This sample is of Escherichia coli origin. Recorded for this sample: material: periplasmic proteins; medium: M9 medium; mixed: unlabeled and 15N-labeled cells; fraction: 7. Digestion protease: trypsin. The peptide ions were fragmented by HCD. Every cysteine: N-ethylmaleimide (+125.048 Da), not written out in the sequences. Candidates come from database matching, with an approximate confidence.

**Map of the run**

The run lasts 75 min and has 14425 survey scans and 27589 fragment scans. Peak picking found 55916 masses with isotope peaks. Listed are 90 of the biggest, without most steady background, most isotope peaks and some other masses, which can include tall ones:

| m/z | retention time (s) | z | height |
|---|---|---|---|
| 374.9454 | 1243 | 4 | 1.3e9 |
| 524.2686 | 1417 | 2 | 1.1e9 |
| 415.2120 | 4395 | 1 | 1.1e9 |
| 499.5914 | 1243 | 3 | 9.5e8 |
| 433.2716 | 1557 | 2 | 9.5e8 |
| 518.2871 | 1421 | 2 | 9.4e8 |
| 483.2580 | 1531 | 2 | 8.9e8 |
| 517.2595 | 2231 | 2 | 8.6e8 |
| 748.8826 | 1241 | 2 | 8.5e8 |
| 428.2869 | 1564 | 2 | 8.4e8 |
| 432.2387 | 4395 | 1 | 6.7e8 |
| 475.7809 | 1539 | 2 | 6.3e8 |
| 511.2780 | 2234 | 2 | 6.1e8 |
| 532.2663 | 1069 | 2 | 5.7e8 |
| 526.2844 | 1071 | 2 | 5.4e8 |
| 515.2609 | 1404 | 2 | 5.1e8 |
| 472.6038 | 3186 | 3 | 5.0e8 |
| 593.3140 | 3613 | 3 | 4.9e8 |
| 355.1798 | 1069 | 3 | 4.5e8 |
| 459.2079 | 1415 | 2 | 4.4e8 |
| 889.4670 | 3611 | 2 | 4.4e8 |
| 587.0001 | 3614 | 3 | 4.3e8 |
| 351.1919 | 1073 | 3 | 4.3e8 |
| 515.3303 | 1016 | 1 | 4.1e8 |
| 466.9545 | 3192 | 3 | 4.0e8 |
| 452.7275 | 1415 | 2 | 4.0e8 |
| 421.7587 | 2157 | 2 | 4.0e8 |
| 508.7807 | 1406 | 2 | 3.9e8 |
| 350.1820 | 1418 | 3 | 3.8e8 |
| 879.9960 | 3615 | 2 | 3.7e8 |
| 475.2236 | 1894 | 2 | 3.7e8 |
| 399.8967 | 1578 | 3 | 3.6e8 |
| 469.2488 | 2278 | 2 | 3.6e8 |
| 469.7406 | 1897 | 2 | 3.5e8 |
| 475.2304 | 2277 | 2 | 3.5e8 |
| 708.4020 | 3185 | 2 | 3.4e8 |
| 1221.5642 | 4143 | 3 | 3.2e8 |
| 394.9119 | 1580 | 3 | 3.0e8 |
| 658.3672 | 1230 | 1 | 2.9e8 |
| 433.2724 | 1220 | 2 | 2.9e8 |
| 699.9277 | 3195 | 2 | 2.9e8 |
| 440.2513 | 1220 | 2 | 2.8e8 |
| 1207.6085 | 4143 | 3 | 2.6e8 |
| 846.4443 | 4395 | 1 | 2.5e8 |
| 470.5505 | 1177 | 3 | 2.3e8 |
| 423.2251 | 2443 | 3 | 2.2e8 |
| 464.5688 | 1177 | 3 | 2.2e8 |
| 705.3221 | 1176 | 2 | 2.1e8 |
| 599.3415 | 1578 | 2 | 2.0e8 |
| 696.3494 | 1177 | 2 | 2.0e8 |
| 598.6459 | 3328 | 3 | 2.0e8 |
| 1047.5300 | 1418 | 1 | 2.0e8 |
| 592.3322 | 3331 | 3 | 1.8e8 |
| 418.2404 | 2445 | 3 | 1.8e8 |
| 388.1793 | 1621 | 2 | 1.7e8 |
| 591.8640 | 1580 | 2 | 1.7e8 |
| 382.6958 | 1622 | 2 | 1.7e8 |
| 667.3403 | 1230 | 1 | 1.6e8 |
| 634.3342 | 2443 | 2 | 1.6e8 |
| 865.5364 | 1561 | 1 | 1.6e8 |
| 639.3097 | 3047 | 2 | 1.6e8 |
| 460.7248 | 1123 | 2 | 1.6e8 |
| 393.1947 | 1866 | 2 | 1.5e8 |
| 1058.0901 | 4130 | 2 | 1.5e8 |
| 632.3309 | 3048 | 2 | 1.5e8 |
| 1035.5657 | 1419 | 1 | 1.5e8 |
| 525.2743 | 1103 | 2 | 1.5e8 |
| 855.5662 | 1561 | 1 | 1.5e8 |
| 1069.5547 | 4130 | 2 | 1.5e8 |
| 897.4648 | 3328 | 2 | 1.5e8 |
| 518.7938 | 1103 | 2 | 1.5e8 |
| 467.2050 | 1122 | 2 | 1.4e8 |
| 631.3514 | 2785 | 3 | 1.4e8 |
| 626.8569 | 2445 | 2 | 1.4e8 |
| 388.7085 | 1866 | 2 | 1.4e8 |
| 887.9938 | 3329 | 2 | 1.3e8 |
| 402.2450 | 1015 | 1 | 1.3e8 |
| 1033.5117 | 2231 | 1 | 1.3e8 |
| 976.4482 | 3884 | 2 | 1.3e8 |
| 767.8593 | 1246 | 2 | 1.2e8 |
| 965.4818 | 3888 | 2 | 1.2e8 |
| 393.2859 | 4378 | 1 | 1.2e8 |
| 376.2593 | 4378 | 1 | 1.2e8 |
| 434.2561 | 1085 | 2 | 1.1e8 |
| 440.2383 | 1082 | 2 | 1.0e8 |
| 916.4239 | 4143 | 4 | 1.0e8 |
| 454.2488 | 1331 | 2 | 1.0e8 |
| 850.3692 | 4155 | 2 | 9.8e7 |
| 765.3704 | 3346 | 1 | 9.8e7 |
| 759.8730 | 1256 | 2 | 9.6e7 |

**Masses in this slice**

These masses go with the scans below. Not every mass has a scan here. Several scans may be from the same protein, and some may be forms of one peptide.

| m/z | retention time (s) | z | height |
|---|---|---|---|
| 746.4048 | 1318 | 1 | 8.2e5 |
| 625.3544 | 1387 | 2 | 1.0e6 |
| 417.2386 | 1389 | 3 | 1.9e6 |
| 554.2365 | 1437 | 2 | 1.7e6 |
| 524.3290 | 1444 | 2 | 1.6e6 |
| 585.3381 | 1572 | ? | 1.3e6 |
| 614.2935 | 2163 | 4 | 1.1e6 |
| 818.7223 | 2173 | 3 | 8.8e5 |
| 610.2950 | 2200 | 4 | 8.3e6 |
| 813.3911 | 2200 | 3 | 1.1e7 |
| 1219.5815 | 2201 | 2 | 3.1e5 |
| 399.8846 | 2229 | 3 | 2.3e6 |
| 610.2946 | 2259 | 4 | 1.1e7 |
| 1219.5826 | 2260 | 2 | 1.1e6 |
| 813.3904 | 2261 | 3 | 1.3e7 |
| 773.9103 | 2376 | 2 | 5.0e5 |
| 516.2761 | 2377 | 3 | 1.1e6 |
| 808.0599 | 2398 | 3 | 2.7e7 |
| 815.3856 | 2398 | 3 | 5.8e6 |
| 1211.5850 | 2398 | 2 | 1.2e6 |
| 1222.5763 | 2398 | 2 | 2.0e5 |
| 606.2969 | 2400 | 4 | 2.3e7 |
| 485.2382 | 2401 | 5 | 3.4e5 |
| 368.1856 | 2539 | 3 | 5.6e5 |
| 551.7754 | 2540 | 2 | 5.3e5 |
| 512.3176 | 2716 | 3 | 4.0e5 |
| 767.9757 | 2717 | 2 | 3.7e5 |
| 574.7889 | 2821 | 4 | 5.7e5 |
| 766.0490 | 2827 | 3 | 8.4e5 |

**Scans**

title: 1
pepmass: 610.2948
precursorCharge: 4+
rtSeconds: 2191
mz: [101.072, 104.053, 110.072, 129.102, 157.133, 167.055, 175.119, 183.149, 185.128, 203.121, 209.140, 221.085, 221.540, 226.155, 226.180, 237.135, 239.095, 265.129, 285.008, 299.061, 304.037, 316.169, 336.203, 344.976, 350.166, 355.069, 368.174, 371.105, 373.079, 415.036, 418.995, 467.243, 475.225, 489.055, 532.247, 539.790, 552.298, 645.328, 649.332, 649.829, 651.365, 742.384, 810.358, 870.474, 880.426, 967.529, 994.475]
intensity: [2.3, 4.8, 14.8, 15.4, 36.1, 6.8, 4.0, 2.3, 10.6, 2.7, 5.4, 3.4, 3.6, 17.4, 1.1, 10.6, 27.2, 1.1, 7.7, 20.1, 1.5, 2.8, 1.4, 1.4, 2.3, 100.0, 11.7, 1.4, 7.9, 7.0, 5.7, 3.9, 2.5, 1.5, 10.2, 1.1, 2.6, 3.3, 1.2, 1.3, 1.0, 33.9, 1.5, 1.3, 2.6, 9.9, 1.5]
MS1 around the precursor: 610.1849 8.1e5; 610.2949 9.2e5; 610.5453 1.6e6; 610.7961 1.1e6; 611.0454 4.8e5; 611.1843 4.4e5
Labelled peaks: 157.133 [a2]; 742.384 [y8]; 110.072 [imm. H]; 368.174 [internal-MVH]; 185.128 [b2]; 532.247 [y6]; 967.529 [y10]; 104.053 [imm. M]; 175.119 [y1]; 467.243 [internal-MVHV]; 645.328 [y7]; 316.169 [b3]; 880.426 [b9]; 552.298 [b5]; 475.225 [y5]; 101.072 [imm. Q]; 994.475 [b10]; 336.203 [internal-VHV]; 649.829 [y13²⁺+i]; 870.474 [y9]; 649.332 [y13²⁺]; 539.790 [y11-NH3²⁺]; 651.365 [b6]
Proposed peptide: ALMVHVGGDNM(+15.99)SDQPKPLGGGGER - high

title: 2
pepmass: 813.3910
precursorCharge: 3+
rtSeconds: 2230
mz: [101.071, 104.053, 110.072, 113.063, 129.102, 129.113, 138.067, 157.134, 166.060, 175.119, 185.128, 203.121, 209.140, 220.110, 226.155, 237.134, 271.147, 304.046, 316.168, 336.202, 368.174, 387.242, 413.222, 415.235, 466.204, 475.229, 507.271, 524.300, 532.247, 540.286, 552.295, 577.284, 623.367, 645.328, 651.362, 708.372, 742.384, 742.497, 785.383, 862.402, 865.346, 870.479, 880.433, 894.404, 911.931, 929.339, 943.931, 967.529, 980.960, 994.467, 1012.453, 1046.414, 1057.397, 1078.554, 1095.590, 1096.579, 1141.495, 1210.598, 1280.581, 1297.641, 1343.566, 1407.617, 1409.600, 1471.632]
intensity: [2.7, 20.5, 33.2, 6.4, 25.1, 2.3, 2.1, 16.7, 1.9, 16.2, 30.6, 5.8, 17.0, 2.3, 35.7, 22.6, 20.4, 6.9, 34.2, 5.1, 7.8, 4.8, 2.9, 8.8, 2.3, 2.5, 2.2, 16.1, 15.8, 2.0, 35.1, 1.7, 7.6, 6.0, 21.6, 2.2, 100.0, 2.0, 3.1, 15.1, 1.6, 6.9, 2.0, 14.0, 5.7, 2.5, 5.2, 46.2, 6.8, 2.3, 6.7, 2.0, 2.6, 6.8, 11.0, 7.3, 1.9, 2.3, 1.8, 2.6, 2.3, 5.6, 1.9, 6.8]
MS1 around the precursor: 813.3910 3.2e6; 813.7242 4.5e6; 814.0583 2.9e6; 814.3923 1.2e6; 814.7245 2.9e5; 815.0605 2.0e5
The same neutral mass as scan 1, at another charge. Shared peaks include that scan's b10, y1, y5, y6, y7, y8, y9 and y10.
Labelled peaks: 742.384 [y8]; 967.529 [y10]; 226.155 [internal-PK]; 552.295 [b5]; 316.168 [b3]; 110.072 [imm. H]; 185.128 [b2]; 237.134 [internal-VH]; 651.362 [b6]; 104.053 [imm. M]; 209.140 [internal-VH-CO]; 157.134 [a2]; 175.119 [y1]; 524.300 [a5]; 532.247 [y6]; 862.402 [y18-CH4SO²⁺]; 894.404 [y18²⁺]; 1095.590 [y11]; 415.235 [b4]; 368.174 [internal-MVH]; 623.367 [a6]; 870.479 [y9]; 1471.632 [b14]; 1078.554 [y11-NH3]; 1012.453 [y20²⁺]; 645.328 [y7]; 911.931 [y19-CH4SO²⁺]; 943.931 [y19²⁺]; 336.202 [internal-VHV]; 387.242 [a4]; 101.071 [imm. Q]; 1297.641 [y13]; 475.229 [y5]; 994.467 [b10]; 129.113 [imm. R]; 1210.598 [y12]; 1343.566 [b13]; 880.433 [b9]; 1141.495 [b11]
Proposed peptide: ALMVHVGGDNM(+15.99)SDQPKPLGGGGER - high

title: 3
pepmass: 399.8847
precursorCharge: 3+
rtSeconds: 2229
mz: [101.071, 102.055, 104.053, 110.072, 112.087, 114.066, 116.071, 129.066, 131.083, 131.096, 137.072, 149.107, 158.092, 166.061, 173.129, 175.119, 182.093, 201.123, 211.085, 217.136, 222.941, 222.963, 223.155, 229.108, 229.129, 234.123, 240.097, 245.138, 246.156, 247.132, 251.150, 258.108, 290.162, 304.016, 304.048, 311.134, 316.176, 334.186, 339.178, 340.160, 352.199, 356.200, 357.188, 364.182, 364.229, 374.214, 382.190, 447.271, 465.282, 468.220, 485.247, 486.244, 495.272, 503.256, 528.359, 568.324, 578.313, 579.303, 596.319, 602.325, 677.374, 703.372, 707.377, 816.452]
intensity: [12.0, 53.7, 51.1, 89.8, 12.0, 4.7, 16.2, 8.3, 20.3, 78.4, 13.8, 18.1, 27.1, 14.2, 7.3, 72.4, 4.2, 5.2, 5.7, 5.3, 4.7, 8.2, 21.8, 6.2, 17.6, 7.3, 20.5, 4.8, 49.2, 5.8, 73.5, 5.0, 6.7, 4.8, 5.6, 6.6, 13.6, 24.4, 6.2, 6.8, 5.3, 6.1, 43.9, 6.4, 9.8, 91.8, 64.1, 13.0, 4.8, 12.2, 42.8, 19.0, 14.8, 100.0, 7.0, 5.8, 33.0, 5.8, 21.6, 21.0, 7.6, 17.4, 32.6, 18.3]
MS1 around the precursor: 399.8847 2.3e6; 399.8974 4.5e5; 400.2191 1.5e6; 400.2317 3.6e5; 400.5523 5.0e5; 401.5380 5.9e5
Labelled peaks: 503.256 [y4]; 374.214 [y3]; 110.072 [imm. H]; 251.150 [internal-LH]; 175.119 [y1]; 382.190 [b3]; 102.055 [imm. E]; 104.053 [imm. M]; 246.156 [y2]; 357.188 [y3-NH3]; 485.247 [y4-H2O]; 578.313 [b5-H2O]; 158.092 [y1-NH3]; 334.186 [internal-HLT-H2O]; 223.155 [internal-LH-CO]; 596.319 [b5]; 602.325 [y5]; 240.097 [internal-EQ-H2O]; 816.452 [y7]; 229.129 [y2-NH3]; 703.372 [y6]; 495.272 [b4]; 112.087 [imm. R-NH3]; 101.071 [imm. Q]; 677.374 [b6-H2O]; 173.129 [internal-TV-CO]; 364.182 [b3-H2O]; 356.200 [y3-H2O]; 568.324 [a5]; 352.199 [internal-HLT]; 217.136 [a2]; 201.123 [internal-TV]; 258.108 [internal-EQ]; 465.282 [internal-LHLT]
Proposed peptide: MLHLTVEQAR - high

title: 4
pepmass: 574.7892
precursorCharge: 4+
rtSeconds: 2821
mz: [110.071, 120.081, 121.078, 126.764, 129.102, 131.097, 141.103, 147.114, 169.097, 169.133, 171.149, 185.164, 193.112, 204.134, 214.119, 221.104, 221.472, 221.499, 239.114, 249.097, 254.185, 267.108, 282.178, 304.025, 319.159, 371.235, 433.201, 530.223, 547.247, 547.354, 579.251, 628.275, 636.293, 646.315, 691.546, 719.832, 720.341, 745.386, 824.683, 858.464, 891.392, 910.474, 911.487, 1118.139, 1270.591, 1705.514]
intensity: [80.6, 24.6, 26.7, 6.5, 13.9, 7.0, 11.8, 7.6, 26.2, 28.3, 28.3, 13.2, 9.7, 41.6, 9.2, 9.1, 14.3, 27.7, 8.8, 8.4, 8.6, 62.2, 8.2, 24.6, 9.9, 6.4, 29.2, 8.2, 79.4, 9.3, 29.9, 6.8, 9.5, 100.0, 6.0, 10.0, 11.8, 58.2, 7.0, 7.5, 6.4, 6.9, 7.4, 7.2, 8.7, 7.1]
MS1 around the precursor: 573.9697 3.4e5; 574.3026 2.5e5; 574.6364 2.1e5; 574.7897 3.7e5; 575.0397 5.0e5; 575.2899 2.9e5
Labelled peaks: 646.315 [y6]; 110.071 [imm. H]; 547.247 [y5]; 267.108 [b2]; 745.386 [y7]; 204.134 [y2]; 579.251 [b12²⁺]; 433.201 [y4]; 169.097 [internal-PA]; 129.102 [y1-H2O]; 141.103 [internal-PA-CO]; 719.832 [b15²⁺]; 319.159 [y3]; 214.119 [internal-VN]; 239.114 [a2]; 1270.591 [b13]; 249.097 [b2-H2O]; 530.223 [y5-NH3]; 282.178 [internal-LPA]; 147.114 [y1]; 858.464 [y8]; 911.487 [y9-H2O]
Proposed peptide: HEGPEGAGHLGDLPALVVNNDGK - high

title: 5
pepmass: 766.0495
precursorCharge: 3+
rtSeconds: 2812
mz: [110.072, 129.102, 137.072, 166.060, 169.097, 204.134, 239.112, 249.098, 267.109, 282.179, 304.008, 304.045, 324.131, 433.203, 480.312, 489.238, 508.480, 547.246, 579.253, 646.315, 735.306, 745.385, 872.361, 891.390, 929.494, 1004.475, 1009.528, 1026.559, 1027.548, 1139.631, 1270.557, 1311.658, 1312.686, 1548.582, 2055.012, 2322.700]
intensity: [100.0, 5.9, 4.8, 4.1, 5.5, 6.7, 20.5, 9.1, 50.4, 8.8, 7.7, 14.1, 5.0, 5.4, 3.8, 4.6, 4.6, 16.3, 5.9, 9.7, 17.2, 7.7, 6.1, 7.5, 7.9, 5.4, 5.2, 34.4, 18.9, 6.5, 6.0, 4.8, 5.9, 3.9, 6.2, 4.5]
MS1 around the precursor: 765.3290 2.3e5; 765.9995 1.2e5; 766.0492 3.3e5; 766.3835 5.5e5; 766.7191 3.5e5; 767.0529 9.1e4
The same neutral mass as scan 4, in a different charge state and at about the same time. Shared peaks include scan 4's b2, b12²⁺, y2, y4, y5, y6 and y7.
Labelled peaks: 110.072 [imm. H]; 267.109 [b2]; 1026.559 [y10]; 239.112 [a2]; 735.306 [b8]; 547.246 [y5]; 646.315 [y6]; 249.098 [b2-H2O]; 282.179 [internal-LPA]; 929.494 [y9]; 745.385 [y7]; 204.134 [y2]; 1139.631 [y11]; 872.361 [b9]; 579.253 [b12²⁺]; 129.102 [y1-H2O]; 169.097 [internal-PA]; 433.203 [y4]; 1009.528 [y10-NH3]; 324.131 [b3]
Proposed peptide: HEGPEGAGHLGDLPALVVNNDGK - high

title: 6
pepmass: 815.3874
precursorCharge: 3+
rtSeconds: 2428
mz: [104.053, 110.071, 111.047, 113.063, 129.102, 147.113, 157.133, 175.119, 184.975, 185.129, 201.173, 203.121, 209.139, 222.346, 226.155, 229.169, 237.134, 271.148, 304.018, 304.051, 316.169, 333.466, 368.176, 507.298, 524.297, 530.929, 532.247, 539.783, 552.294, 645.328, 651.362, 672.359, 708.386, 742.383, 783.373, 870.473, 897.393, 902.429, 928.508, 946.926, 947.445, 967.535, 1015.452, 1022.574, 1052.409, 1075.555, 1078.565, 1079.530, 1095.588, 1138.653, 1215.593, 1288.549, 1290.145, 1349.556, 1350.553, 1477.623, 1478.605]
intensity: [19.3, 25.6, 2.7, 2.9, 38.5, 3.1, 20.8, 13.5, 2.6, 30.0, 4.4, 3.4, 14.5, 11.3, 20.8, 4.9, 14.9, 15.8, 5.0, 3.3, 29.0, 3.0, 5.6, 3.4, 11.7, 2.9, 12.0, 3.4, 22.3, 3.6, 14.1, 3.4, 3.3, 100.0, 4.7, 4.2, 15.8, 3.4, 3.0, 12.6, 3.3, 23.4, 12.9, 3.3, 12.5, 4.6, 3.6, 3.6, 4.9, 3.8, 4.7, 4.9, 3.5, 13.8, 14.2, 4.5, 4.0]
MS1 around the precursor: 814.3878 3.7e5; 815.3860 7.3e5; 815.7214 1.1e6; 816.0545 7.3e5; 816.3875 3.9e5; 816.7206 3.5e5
Relative to scan 2, the neutral mass is about 5.99 Da heavier. Shared peaks include that scan's b6, y1, y6, y7, y8, y9, y10 and y11. Moved by the same mass, divided by the ion's charge: scan 2's b13 to 1349.556, b14 to 1477.623, y18²⁺ to 897.393, y19²⁺ to 946.926, y20²⁺ to 1015.452.
Labelled peaks: 742.383 [y8]; 185.129 [b2]; 316.169 [b3]; 110.071 [imm. H]; 967.535 [y10]; 552.294 [b5]; 157.133 [a2]; 226.155 [internal-PK]; 104.053 [imm. M]; 897.393 [y18²⁺]; 237.134 [internal-VH]; 209.139 [internal-VH-CO]; 1350.553 [b13+i]; 651.362 [b6]; 1349.556 [b13]; 175.119 [y1]; 1015.452 [y20²⁺]; 946.926 [y19²⁺]; 532.247 [y6]; 524.297 [a5]; 368.176 [internal-MVH]; 1095.588 [y11]; 1477.623 [b14]; 870.473 [y9]; 1078.565 [y11-NH3]; 645.328 [y7]; 539.783 [y11-NH3²⁺]; 708.386 [b7]
Proposed peptide: ALMVHVGGDNMSDQPKPLGGGGER with a sodium ion in place of a proton (+21.982 Da) (unlocalised) - fairly high

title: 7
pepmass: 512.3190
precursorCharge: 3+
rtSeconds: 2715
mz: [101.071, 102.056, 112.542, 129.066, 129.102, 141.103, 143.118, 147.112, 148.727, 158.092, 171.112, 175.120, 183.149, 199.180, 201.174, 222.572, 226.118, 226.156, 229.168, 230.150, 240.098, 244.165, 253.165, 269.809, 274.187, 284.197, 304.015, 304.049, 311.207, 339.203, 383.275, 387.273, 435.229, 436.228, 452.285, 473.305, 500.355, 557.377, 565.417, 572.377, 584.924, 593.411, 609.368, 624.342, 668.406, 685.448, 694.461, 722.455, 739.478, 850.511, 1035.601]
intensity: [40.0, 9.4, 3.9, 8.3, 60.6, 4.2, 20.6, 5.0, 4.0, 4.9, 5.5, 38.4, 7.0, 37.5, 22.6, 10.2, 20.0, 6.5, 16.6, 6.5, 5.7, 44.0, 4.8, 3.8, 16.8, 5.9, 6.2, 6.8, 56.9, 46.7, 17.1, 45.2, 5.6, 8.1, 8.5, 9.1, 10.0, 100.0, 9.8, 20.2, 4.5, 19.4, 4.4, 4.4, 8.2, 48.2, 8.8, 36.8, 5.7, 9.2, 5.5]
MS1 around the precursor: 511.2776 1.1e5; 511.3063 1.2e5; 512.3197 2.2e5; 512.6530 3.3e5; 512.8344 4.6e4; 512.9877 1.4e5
Labelled peaks: 557.377 [y5]; 387.273 [y3]; 101.071 [imm. Q]; 175.120 [y1]; 199.180 [a2]; 722.455 [b6]; 143.118 [internal-GI-CO]; 593.411 [b5]; 383.275 [b3]; 274.187 [y2]; 500.355 [y4]; 565.417 [a5]; 102.056 [imm. E]; 850.511 [b7]; 694.461 [a6]; 668.406 [y6-NH3]; 284.197 [internal-GIL]; 171.112 [internal-GI]; 1035.601 [b9]; 158.092 [y1-NH3]
Proposed peptide: LIRPLEQQGILVR - high

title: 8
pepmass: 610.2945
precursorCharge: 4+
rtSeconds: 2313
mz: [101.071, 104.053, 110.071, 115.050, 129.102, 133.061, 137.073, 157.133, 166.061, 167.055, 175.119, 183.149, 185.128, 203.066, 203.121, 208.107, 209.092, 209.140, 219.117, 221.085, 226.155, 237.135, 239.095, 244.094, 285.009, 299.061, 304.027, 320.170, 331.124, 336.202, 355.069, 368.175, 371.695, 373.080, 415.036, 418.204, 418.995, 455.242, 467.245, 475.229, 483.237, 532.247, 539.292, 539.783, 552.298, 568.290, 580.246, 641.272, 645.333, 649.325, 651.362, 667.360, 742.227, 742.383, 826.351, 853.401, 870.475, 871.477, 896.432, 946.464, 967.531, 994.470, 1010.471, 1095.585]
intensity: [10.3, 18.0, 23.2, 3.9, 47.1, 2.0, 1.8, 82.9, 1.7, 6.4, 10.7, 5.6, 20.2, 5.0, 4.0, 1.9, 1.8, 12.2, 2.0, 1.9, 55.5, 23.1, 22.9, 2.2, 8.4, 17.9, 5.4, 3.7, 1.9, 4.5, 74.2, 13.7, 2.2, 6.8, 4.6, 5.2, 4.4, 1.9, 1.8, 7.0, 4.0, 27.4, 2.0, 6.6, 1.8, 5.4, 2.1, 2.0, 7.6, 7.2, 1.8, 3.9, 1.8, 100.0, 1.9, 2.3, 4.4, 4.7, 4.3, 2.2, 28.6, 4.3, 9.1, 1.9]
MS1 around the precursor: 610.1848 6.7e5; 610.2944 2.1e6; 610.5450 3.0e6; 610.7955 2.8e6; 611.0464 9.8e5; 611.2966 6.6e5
Same precursor as scan 1, but 2 min later. A modification may sit on another residue here, which would move the fragments between the two sites. Recurring here: that scan's y1, y5, y6, y7, y8, y9, y10 and y13²⁺.
Labelled peaks: 742.383 [y8]; 157.133 [a2]; 226.155 [internal-PK]; 967.531 [y10]; 532.247 [y6]; 110.071 [imm. H]; 237.135 [internal-VH]; 185.128 [b2]; 104.053 [imm. M]; 209.140 [internal-VH-CO]; 175.119 [y1]; 101.071 [imm. Q]; 1010.471 [b10]; 645.333 [y7]; 649.325 [y13²⁺]; 475.229 [y5]; 539.783 [y11-NH3²⁺]; 568.290 [b5]; 418.204 [y4]; 203.066 [internal-SD]; 871.477 [y9+i]; 336.202 [internal-VHV]; 870.475 [y9]; 896.432 [b9]; 483.237 [internal-M(+15.99)VHV]; 667.360 [b6]; 115.050 [internal-GG]; 244.094 [internal-DQ]; 371.695 [y8²⁺]; 539.292 [y11-H2O²⁺]; 1095.585 [y11]; 331.124 [internal-SDQ]
Proposed peptide: ALM(+15.99)VHVGGDNMSDQPKPLGGGGER - fairly high

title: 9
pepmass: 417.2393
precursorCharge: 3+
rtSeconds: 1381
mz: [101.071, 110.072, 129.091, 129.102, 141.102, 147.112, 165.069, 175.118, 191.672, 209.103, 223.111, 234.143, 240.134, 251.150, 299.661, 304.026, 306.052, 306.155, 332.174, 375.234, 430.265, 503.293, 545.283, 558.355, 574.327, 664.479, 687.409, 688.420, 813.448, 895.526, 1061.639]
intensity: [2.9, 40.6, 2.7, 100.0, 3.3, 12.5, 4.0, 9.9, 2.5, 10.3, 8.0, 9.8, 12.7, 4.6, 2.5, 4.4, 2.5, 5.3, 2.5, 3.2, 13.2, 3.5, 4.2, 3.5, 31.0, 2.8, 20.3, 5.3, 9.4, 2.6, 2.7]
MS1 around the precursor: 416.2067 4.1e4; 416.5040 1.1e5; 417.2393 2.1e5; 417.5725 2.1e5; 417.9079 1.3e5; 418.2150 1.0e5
Labelled peaks: 110.072 [imm. H]; 574.327 [y5]; 687.409 [y6]; 240.134 [b2-H2O]; 175.118 [y1]; 306.155 [internal-PAH]; 545.283 [b5-H2O]; 503.293 [y4]; 375.234 [y3]; 101.071 [imm. Q]
Proposed peptide: EKPAHLAQSIR - high

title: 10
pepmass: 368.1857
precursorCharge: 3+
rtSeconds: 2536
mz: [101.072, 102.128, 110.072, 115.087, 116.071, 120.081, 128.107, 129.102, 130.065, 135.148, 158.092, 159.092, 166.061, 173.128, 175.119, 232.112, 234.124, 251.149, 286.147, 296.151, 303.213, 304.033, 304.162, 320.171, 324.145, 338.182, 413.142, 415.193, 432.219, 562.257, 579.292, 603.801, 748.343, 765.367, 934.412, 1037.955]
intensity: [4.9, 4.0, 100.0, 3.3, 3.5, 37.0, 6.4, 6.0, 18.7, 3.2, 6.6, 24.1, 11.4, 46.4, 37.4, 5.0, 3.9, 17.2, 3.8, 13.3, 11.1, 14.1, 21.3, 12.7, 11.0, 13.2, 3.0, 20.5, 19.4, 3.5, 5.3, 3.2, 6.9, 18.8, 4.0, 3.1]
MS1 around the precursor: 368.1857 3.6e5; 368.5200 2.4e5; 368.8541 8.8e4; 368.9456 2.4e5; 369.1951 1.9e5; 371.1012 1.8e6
Labelled peaks: 110.072 [imm. H]; 173.128 [a2]; 175.119 [y1]; 120.081 [imm. F]; 159.092 [imm. W]; 304.162 [y2]; 415.193 [y3-NH3]; 432.219 [y3]; 765.367 [y5]; 251.149 [internal-IH]; 296.151 [internal-HW-CO]; 338.182 [b3]; 320.171 [b3-H2O]; 324.145 [internal-HW]; 748.343 [y5-NH3]; 158.092 [y1-NH3]; 579.292 [y4]; 101.072 [imm. Q]; 562.257 [y4-NH3]
Proposed peptide: SIHWFQER - fairly high

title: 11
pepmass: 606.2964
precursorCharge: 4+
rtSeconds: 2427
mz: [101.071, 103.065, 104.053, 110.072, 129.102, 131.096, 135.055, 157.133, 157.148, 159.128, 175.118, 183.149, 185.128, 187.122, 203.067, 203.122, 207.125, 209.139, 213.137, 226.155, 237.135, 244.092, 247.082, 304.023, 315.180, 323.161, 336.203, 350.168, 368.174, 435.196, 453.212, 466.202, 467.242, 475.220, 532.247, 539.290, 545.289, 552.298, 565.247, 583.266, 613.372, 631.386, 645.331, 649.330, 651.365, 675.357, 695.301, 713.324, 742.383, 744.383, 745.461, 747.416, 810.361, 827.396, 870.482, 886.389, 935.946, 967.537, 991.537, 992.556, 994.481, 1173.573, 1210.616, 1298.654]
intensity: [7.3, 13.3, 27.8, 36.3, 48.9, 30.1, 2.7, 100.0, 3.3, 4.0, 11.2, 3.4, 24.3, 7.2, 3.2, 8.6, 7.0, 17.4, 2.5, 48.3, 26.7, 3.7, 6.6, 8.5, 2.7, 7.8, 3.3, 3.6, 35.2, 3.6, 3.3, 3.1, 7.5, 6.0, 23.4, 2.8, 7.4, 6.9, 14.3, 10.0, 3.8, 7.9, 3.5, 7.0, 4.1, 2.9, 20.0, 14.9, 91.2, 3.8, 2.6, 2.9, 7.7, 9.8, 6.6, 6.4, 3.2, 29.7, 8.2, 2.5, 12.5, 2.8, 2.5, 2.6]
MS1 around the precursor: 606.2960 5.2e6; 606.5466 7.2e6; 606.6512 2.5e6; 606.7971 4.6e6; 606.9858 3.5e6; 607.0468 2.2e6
Compared with scan 8, this peptide measures about 15.99 Da lighter. Recurring here: scan 8's y1, y5, y6, y7, y8, y9, y10 and y13²⁺. Moved by the same mass: that scan's b5 to 552.298, b6 to 651.365, b10 to 994.481.
Labelled peaks: 157.133 [a2]; 742.383 [y8]; 226.155 [internal-PK]; 110.072 [imm. H]; 368.174 [internal-MVH]; 967.537 [y10]; 104.053 [imm. M]; 237.135 [internal-VH]; 185.128 [b2]; 532.247 [y6]; 209.139 [internal-VH-CO]; 994.481 [b10]; 175.118 [y1]; 467.242 [internal-MVHV]; 101.071 [imm. Q]; 649.330 [y13²⁺]; 552.298 [b5]; 870.482 [y9]; 886.389 [y18²⁺]; 475.220 [y5]; 651.365 [b6]; 244.092 [internal-DQ]; 645.331 [y7]; 336.203 [internal-VHV]; 935.946 [y19²⁺]; 203.067 [internal-SD]; 539.290 [y11-H2O²⁺]; 1210.616 [y12]
Proposed peptide: ALMVHVGGDNMSDQPKPLGGGGER - high

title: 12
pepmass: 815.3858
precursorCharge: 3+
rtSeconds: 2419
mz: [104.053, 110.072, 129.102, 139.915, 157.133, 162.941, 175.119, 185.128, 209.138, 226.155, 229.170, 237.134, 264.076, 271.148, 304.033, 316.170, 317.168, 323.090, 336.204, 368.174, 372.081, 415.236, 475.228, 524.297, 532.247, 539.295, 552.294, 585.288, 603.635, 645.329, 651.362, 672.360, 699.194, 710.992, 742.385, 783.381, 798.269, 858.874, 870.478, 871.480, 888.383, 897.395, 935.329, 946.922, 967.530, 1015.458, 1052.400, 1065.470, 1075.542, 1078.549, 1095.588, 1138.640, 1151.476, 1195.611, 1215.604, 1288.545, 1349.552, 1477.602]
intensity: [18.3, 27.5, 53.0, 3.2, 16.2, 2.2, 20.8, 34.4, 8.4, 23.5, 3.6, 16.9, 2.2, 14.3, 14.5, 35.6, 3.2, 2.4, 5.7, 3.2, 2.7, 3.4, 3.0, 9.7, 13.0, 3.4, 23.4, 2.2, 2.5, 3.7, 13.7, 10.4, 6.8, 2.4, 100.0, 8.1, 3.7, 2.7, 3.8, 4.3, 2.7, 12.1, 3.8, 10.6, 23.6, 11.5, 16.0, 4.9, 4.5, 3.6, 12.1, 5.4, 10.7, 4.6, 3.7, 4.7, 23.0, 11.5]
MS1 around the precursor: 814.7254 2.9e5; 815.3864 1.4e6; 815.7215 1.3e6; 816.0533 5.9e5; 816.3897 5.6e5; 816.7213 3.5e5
Same precursor as scan 6 and at about the same time. The peaks in common include that scan's y7, y8, y9, y10, y11, y18²⁺, y19²⁺ and y20²⁺.
Labelled peaks: 742.385 [y8]; 316.170 [b3]; 185.128 [b2]; 110.072 [imm. H]; 967.530 [y10]; 226.155 [internal-PK]; 552.294 [b5]; 1349.552 [b13]; 175.119 [y1]; 104.053 [imm. M]; 237.134 [internal-VH]; 157.133 [a2]; 651.362 [b6]; 532.247 [y6]; 1095.588 [y11]; 897.395 [y18²⁺]; 1477.602 [b14]; 1015.458 [y20²⁺]; 946.922 [y19²⁺]; 524.297 [a5]; 209.138 [internal-VH-CO]; 336.204 [internal-VHV]; 870.478 [y9]; 645.329 [y7]; 1078.549 [y11-NH3]; 415.236 [b4]; 539.295 [y11-H2O²⁺]; 368.174 [internal-MVH]; 475.228 [y5]; 888.383 [y18-H2O²⁺]
Proposed peptide: ALMVHVGGDNMSDQPKPLGGGGER, carrying a sodium ion in place of a proton (+21.982 Da) at an undetermined site - fairly high

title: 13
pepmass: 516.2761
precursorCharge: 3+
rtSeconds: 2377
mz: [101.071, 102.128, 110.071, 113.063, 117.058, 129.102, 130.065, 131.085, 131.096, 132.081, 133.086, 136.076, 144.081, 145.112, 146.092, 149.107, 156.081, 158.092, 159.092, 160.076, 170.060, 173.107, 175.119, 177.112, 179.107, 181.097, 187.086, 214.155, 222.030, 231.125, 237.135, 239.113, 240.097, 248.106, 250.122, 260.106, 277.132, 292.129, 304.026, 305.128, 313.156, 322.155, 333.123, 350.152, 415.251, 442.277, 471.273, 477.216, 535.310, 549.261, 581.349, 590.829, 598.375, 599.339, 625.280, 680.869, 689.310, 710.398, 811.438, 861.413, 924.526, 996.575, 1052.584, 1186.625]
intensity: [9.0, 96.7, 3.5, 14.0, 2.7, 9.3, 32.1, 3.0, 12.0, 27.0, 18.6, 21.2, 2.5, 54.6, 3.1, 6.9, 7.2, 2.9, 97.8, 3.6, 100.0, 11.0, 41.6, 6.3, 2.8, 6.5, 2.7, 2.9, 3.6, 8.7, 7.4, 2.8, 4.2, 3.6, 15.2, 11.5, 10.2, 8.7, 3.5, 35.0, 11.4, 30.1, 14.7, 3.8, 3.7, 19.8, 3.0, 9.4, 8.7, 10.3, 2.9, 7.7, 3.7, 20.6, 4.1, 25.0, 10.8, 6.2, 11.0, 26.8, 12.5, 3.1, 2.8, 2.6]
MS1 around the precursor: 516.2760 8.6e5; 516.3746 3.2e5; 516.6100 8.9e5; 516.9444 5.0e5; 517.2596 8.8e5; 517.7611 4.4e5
Labelled peaks: 159.092 [imm. W]; 175.119 [y1]; 322.155 [a2]; 680.869 [y11²⁺]; 136.076 [imm. Y]; 599.339 [y10²⁺]; 442.277 [y4]; 924.526 [y8-NH3]; 811.438 [y7-NH3]; 101.071 [imm. Q]; 535.310 [y9²⁺]; 590.829 [y10-NH3²⁺]; 710.398 [y6-NH3]; 350.152 [b2]; 598.375 [y5]; 158.092 [y1-NH3]; 581.349 [y5-NH3]; 1052.584 [y9-NH3]
Proposed peptide: WYQQLTERPAVR - high

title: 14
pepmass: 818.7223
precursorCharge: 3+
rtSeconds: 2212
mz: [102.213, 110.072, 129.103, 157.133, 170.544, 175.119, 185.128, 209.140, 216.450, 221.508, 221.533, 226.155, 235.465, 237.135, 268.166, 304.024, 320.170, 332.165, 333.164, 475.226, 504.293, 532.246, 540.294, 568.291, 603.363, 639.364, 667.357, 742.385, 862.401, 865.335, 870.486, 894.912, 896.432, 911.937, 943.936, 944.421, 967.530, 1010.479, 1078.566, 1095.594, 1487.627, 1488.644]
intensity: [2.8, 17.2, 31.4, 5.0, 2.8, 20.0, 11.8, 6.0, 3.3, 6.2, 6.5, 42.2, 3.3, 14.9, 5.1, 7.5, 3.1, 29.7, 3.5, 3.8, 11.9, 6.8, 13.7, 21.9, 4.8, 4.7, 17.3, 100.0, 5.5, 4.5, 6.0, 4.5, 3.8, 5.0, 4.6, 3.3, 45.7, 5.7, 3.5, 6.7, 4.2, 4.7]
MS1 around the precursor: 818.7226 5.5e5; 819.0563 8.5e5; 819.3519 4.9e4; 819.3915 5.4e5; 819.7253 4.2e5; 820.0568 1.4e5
Compared with scan 2, the neutral mass is about 15.99 Da heavier. Recurring here: scan 2's y1, y5, y6, y8, y9, y10, y11 and y19²⁺. Shifted by that mass: scan 2's b3 to 332.165, b5 to 568.291, b6 to 667.357, b9 to 896.432, b10 to 1010.479.
Labelled peaks: 742.385 [y8]; 967.530 [y10]; 226.155 [internal-PK]; 332.165 [b3]; 568.291 [b5]; 175.119 [y1]; 667.357 [b6]; 110.072 [imm. H]; 237.135 [internal-VH]; 540.294 [a5]; 504.293 [b5-CH4SO]; 185.128 [b2]; 532.246 [y6]; 1095.594 [y11]; 209.140 [internal-VH-CO]; 870.486 [y9]; 1010.479 [b10]; 268.166 [b3-CH4SO]; 157.133 [a2]; 911.937 [y19-CH4SO²⁺]; 603.363 [b6-CH4SO]; 639.364 [a6]; 943.936 [y19²⁺]; 1487.627 [b14]; 896.432 [b9]; 475.226 [y5]; 1078.566 [y11-NH3]
Proposed peptide: ALM(+15.99)VHVGGDNM(+15.99)SDQPKPLGGGGER - high

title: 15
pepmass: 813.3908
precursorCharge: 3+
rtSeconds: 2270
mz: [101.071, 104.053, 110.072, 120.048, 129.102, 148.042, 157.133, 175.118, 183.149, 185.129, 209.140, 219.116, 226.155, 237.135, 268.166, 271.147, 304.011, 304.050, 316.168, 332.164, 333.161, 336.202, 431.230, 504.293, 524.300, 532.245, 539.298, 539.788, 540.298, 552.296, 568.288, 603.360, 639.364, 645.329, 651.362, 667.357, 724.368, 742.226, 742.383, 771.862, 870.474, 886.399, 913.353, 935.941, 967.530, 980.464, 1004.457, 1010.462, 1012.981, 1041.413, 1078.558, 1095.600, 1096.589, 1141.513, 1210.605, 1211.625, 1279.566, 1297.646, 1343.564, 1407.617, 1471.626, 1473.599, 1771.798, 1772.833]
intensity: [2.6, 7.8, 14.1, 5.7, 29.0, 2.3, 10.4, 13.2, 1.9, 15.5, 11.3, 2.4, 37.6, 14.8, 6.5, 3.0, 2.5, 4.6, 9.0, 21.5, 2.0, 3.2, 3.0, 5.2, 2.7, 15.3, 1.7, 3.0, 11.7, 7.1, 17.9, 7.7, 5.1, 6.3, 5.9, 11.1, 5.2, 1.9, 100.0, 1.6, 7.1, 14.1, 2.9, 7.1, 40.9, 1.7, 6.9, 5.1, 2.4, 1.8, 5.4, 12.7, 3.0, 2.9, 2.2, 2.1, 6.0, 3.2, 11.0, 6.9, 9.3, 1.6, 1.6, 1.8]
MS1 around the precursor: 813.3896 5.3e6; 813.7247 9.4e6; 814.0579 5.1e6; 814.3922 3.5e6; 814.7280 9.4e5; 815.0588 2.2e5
Same neutral mass as scan 1, at another charge. A modification may sit on another residue here, which would move the fragments between the two sites. The peaks in common include scan 1's b2, y1, y6, y7, y8, y9 and y10.
Labelled peaks: 742.383 [y8]; 967.530 [y10]; 226.155 [internal-PK]; 332.164 [b3]; 568.288 [b5]; 185.129 [b2]; 532.245 [y6]; 237.135 [internal-VH]; 110.072 [imm. H]; 886.399 [y18²⁺]; 175.118 [y1]; 1095.600 [y11]; 540.298 [a5]; 209.140 [internal-VH-CO]; 667.357 [b6]; 1343.564 [b13]; 157.133 [a2]; 1471.626 [b14]; 104.053 [imm. M]; 603.360 [b6-CH4SO]; 870.474 [y9]; 935.941 [y19²⁺]; 1004.457 [y20²⁺]; 268.166 [b3-CH4SO]; 645.329 [y7]; 1279.566 [b13-CH4SO]; 1078.558 [y11-NH3]; 724.368 [b7]; 504.293 [b5-CH4SO]; 639.364 [a6]; 1010.462 [b10]; 336.202 [internal-VHV]; 1297.646 [y13]; 539.788 [y11-NH3²⁺]; 431.230 [b4]; 1141.513 [b11]; 101.071 [imm. Q]; 1210.605 [y12]; 539.298 [y11-H2O²⁺]; 1771.798 [y18]; 771.862 [y15²⁺]
Proposed peptide: ALM(+15.99)VHVGGDNMSDQPKPLGGGGER - high

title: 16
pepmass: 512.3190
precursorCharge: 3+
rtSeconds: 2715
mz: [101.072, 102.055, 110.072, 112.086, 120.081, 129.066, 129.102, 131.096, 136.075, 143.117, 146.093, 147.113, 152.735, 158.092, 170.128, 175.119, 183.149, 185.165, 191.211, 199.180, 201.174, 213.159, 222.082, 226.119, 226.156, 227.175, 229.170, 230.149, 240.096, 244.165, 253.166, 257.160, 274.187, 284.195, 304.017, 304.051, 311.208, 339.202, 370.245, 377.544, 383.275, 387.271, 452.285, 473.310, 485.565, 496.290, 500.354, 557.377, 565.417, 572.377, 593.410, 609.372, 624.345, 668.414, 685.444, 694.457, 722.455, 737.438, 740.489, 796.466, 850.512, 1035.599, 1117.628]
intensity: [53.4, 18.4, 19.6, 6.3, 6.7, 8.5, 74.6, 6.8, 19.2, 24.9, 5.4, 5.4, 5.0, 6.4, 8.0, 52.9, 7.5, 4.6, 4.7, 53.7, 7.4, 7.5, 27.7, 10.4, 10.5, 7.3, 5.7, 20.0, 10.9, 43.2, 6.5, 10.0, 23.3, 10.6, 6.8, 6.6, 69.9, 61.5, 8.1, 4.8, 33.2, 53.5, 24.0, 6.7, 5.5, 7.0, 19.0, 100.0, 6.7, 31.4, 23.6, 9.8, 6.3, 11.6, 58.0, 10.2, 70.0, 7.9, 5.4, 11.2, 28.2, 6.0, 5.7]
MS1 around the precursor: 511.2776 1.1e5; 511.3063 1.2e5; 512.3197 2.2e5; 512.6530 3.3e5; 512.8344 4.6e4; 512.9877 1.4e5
The same precursor as scan 7 and at about the same time. Recurring here: scan 7's b6, b7, b9, y1, y2, y3, y4 and y5.
Labelled peaks: 557.377 [y5]; 722.455 [b6]; 199.180 [a2]; 387.271 [y3]; 101.072 [imm. Q]; 175.119 [y1]; 383.275 [b3]; 850.512 [b7]; 593.410 [b5]; 274.187 [y2]; 500.354 [y4]; 102.055 [imm. E]; 668.414 [y6-NH3]; 796.466 [y7-NH3]; 284.195 [internal-GIL]; 694.457 [a6]; 257.160 [y2-NH3]; 370.245 [y3-NH3]; 213.159 [internal-LV]; 227.175 [b2]; 496.290 [internal-RPLE]; 565.417 [a5]; 158.092 [y1-NH3]; 112.086 [imm. R-NH3]; 1035.599 [b9]; 185.165 [internal-LV-CO]
Proposed peptide: LIRPLEQQGILVR - high

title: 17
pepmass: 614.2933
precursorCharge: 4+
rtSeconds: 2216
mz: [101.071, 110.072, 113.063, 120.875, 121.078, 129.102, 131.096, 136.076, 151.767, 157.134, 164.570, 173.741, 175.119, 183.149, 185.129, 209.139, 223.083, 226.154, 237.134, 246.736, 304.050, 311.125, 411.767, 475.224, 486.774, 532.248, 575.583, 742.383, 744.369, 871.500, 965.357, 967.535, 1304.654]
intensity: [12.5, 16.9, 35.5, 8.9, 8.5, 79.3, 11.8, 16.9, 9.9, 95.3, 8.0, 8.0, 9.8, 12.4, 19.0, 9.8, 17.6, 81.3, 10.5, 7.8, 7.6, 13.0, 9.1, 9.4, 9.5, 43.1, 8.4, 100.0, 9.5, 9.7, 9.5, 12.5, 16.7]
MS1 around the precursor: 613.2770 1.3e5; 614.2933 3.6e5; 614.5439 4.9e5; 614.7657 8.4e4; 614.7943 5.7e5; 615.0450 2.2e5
Same neutral mass as scan 14, in a different charge state and at about the same time. The peaks in common include that scan's b2, y1, y5, y6, y8 and y10.
Labelled peaks: 742.383 [y8]; 157.134 [a2]; 226.154 [internal-PK]; 532.248 [y6]; 185.129 [b2]; 110.072 [imm. H]; 101.071 [imm. Q]; 967.535 [y10]; 237.134 [internal-VH]; 175.119 [y1]; 209.139 [internal-VH-CO]; 475.224 [y5]
Proposed peptide: ALM(+15.99)VHVGGDNM(+15.99)SDQPKPLGGGGER - fairly high

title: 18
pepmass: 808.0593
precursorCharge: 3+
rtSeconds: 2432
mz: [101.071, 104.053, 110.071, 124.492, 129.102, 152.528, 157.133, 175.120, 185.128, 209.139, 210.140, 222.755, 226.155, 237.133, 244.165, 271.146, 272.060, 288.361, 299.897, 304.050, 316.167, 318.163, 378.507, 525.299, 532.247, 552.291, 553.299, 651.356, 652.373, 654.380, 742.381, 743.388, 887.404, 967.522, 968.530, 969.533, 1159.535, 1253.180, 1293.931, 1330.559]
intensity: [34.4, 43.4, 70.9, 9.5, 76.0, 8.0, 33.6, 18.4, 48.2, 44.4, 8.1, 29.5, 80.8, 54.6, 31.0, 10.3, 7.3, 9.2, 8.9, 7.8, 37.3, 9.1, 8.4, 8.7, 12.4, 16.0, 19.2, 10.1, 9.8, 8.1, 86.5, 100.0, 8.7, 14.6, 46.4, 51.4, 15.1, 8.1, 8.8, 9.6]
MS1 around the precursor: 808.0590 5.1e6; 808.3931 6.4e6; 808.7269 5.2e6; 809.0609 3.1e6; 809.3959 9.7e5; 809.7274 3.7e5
The same neutral mass as scan 11, at another charge and at about the same time. Recurring here: scan 11's b2, b5, b6, y1, y6, y8 and y10.
Labelled peaks: 742.381 [y8]; 110.071 [imm. H]; 185.128 [b2]; 104.053 [imm. M]; 316.167 [b3]; 101.071 [imm. Q]; 157.133 [a2]; 175.120 [y1]; 552.291 [b5]; 967.522 [y10]; 532.247 [y6]; 651.356 [b6]
Proposed peptide: ALMVHVGGDNMSDQPKPLGGGGER - fairly high

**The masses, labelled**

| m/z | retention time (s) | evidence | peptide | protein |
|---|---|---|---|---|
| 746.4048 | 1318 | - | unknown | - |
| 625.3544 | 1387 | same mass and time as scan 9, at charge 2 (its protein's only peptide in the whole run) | EKPAHLAQSIR | yeaD (rests on one peptide) |
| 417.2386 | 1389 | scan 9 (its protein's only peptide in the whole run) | EKPAHLAQSIR | yeaD (rests on one peptide) |
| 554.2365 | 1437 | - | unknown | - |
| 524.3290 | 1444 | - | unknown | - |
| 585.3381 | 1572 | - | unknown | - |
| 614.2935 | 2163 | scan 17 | ALM(+15.99)VHVGGDNM(+15.99)SDQPKPLGGGGER | sodC |
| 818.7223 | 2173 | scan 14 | ALM(+15.99)VHVGGDNM(+15.99)SDQPKPLGGGGER | sodC |
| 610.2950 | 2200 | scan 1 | ALMVHVGGDNM(+15.99)SDQPKPLGGGGER | sodC |
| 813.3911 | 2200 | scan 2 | ALMVHVGGDNM(+15.99)SDQPKPLGGGGER | sodC |
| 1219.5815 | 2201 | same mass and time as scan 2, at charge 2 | ALMVHVGGDNM(+15.99)SDQPKPLGGGGER | sodC |
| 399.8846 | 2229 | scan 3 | MLHLTVEQAR | ndk |
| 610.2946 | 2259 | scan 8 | ALM(+15.99)VHVGGDNMSDQPKPLGGGGER | sodC |
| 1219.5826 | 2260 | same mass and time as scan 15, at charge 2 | ALM(+15.99)VHVGGDNMSDQPKPLGGGGER | sodC |
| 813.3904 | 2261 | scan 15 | ALM(+15.99)VHVGGDNMSDQPKPLGGGGER | sodC |
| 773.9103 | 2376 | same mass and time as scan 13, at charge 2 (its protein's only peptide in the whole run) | WYQQLTERPAVR | gstB (rests on one peptide) |
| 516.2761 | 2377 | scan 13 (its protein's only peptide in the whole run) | WYQQLTERPAVR | gstB (rests on one peptide) |
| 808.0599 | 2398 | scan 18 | ALMVHVGGDNMSDQPKPLGGGGER | sodC |
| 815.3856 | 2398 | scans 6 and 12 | ALMVHVGGDNMSDQPKPLGGGGER with a sodium ion in place of a proton (+21.982 Da) (unlocalised) | sodC |
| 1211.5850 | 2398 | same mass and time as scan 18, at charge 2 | ALMVHVGGDNMSDQPKPLGGGGER | sodC |
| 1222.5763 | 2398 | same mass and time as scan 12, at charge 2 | ALMVHVGGDNMSDQPKPLGGGGER with a sodium ion in place of a proton (+21.982 Da) (unlocalised) | sodC |
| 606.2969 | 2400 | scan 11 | ALMVHVGGDNMSDQPKPLGGGGER | sodC |
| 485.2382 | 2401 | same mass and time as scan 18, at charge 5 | ALMVHVGGDNMSDQPKPLGGGGER | sodC |
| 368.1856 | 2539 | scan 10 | SIHWFQER | argA |
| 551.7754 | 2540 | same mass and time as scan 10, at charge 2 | SIHWFQER | argA |
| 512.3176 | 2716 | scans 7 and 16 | LIRPLEQQGILVR | argA |
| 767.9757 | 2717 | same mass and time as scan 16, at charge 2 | LIRPLEQQGILVR | argA |
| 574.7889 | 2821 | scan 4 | HEGPEGAGHLGDLPALVVNNDGK | sodC |
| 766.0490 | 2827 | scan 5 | HEGPEGAGHLGDLPALVVNNDGK | sodC |

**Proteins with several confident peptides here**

- Scans 1, 2, 4, 5, 6, 8, 11, 12, 14, 15, 17 and 18: 2 peptides of Superoxide dismutase [Cu-Zn] (sodC, P0AGD2). These scans cover residues 101-123 and 143-166 of its 173 residues.
- Scans 7, 10 and 16: 2 peptides of Amino-acid acetyltransferase (argA, P0A6C7). These scans cover residues 312-324 and 404-411 of its 443 residues.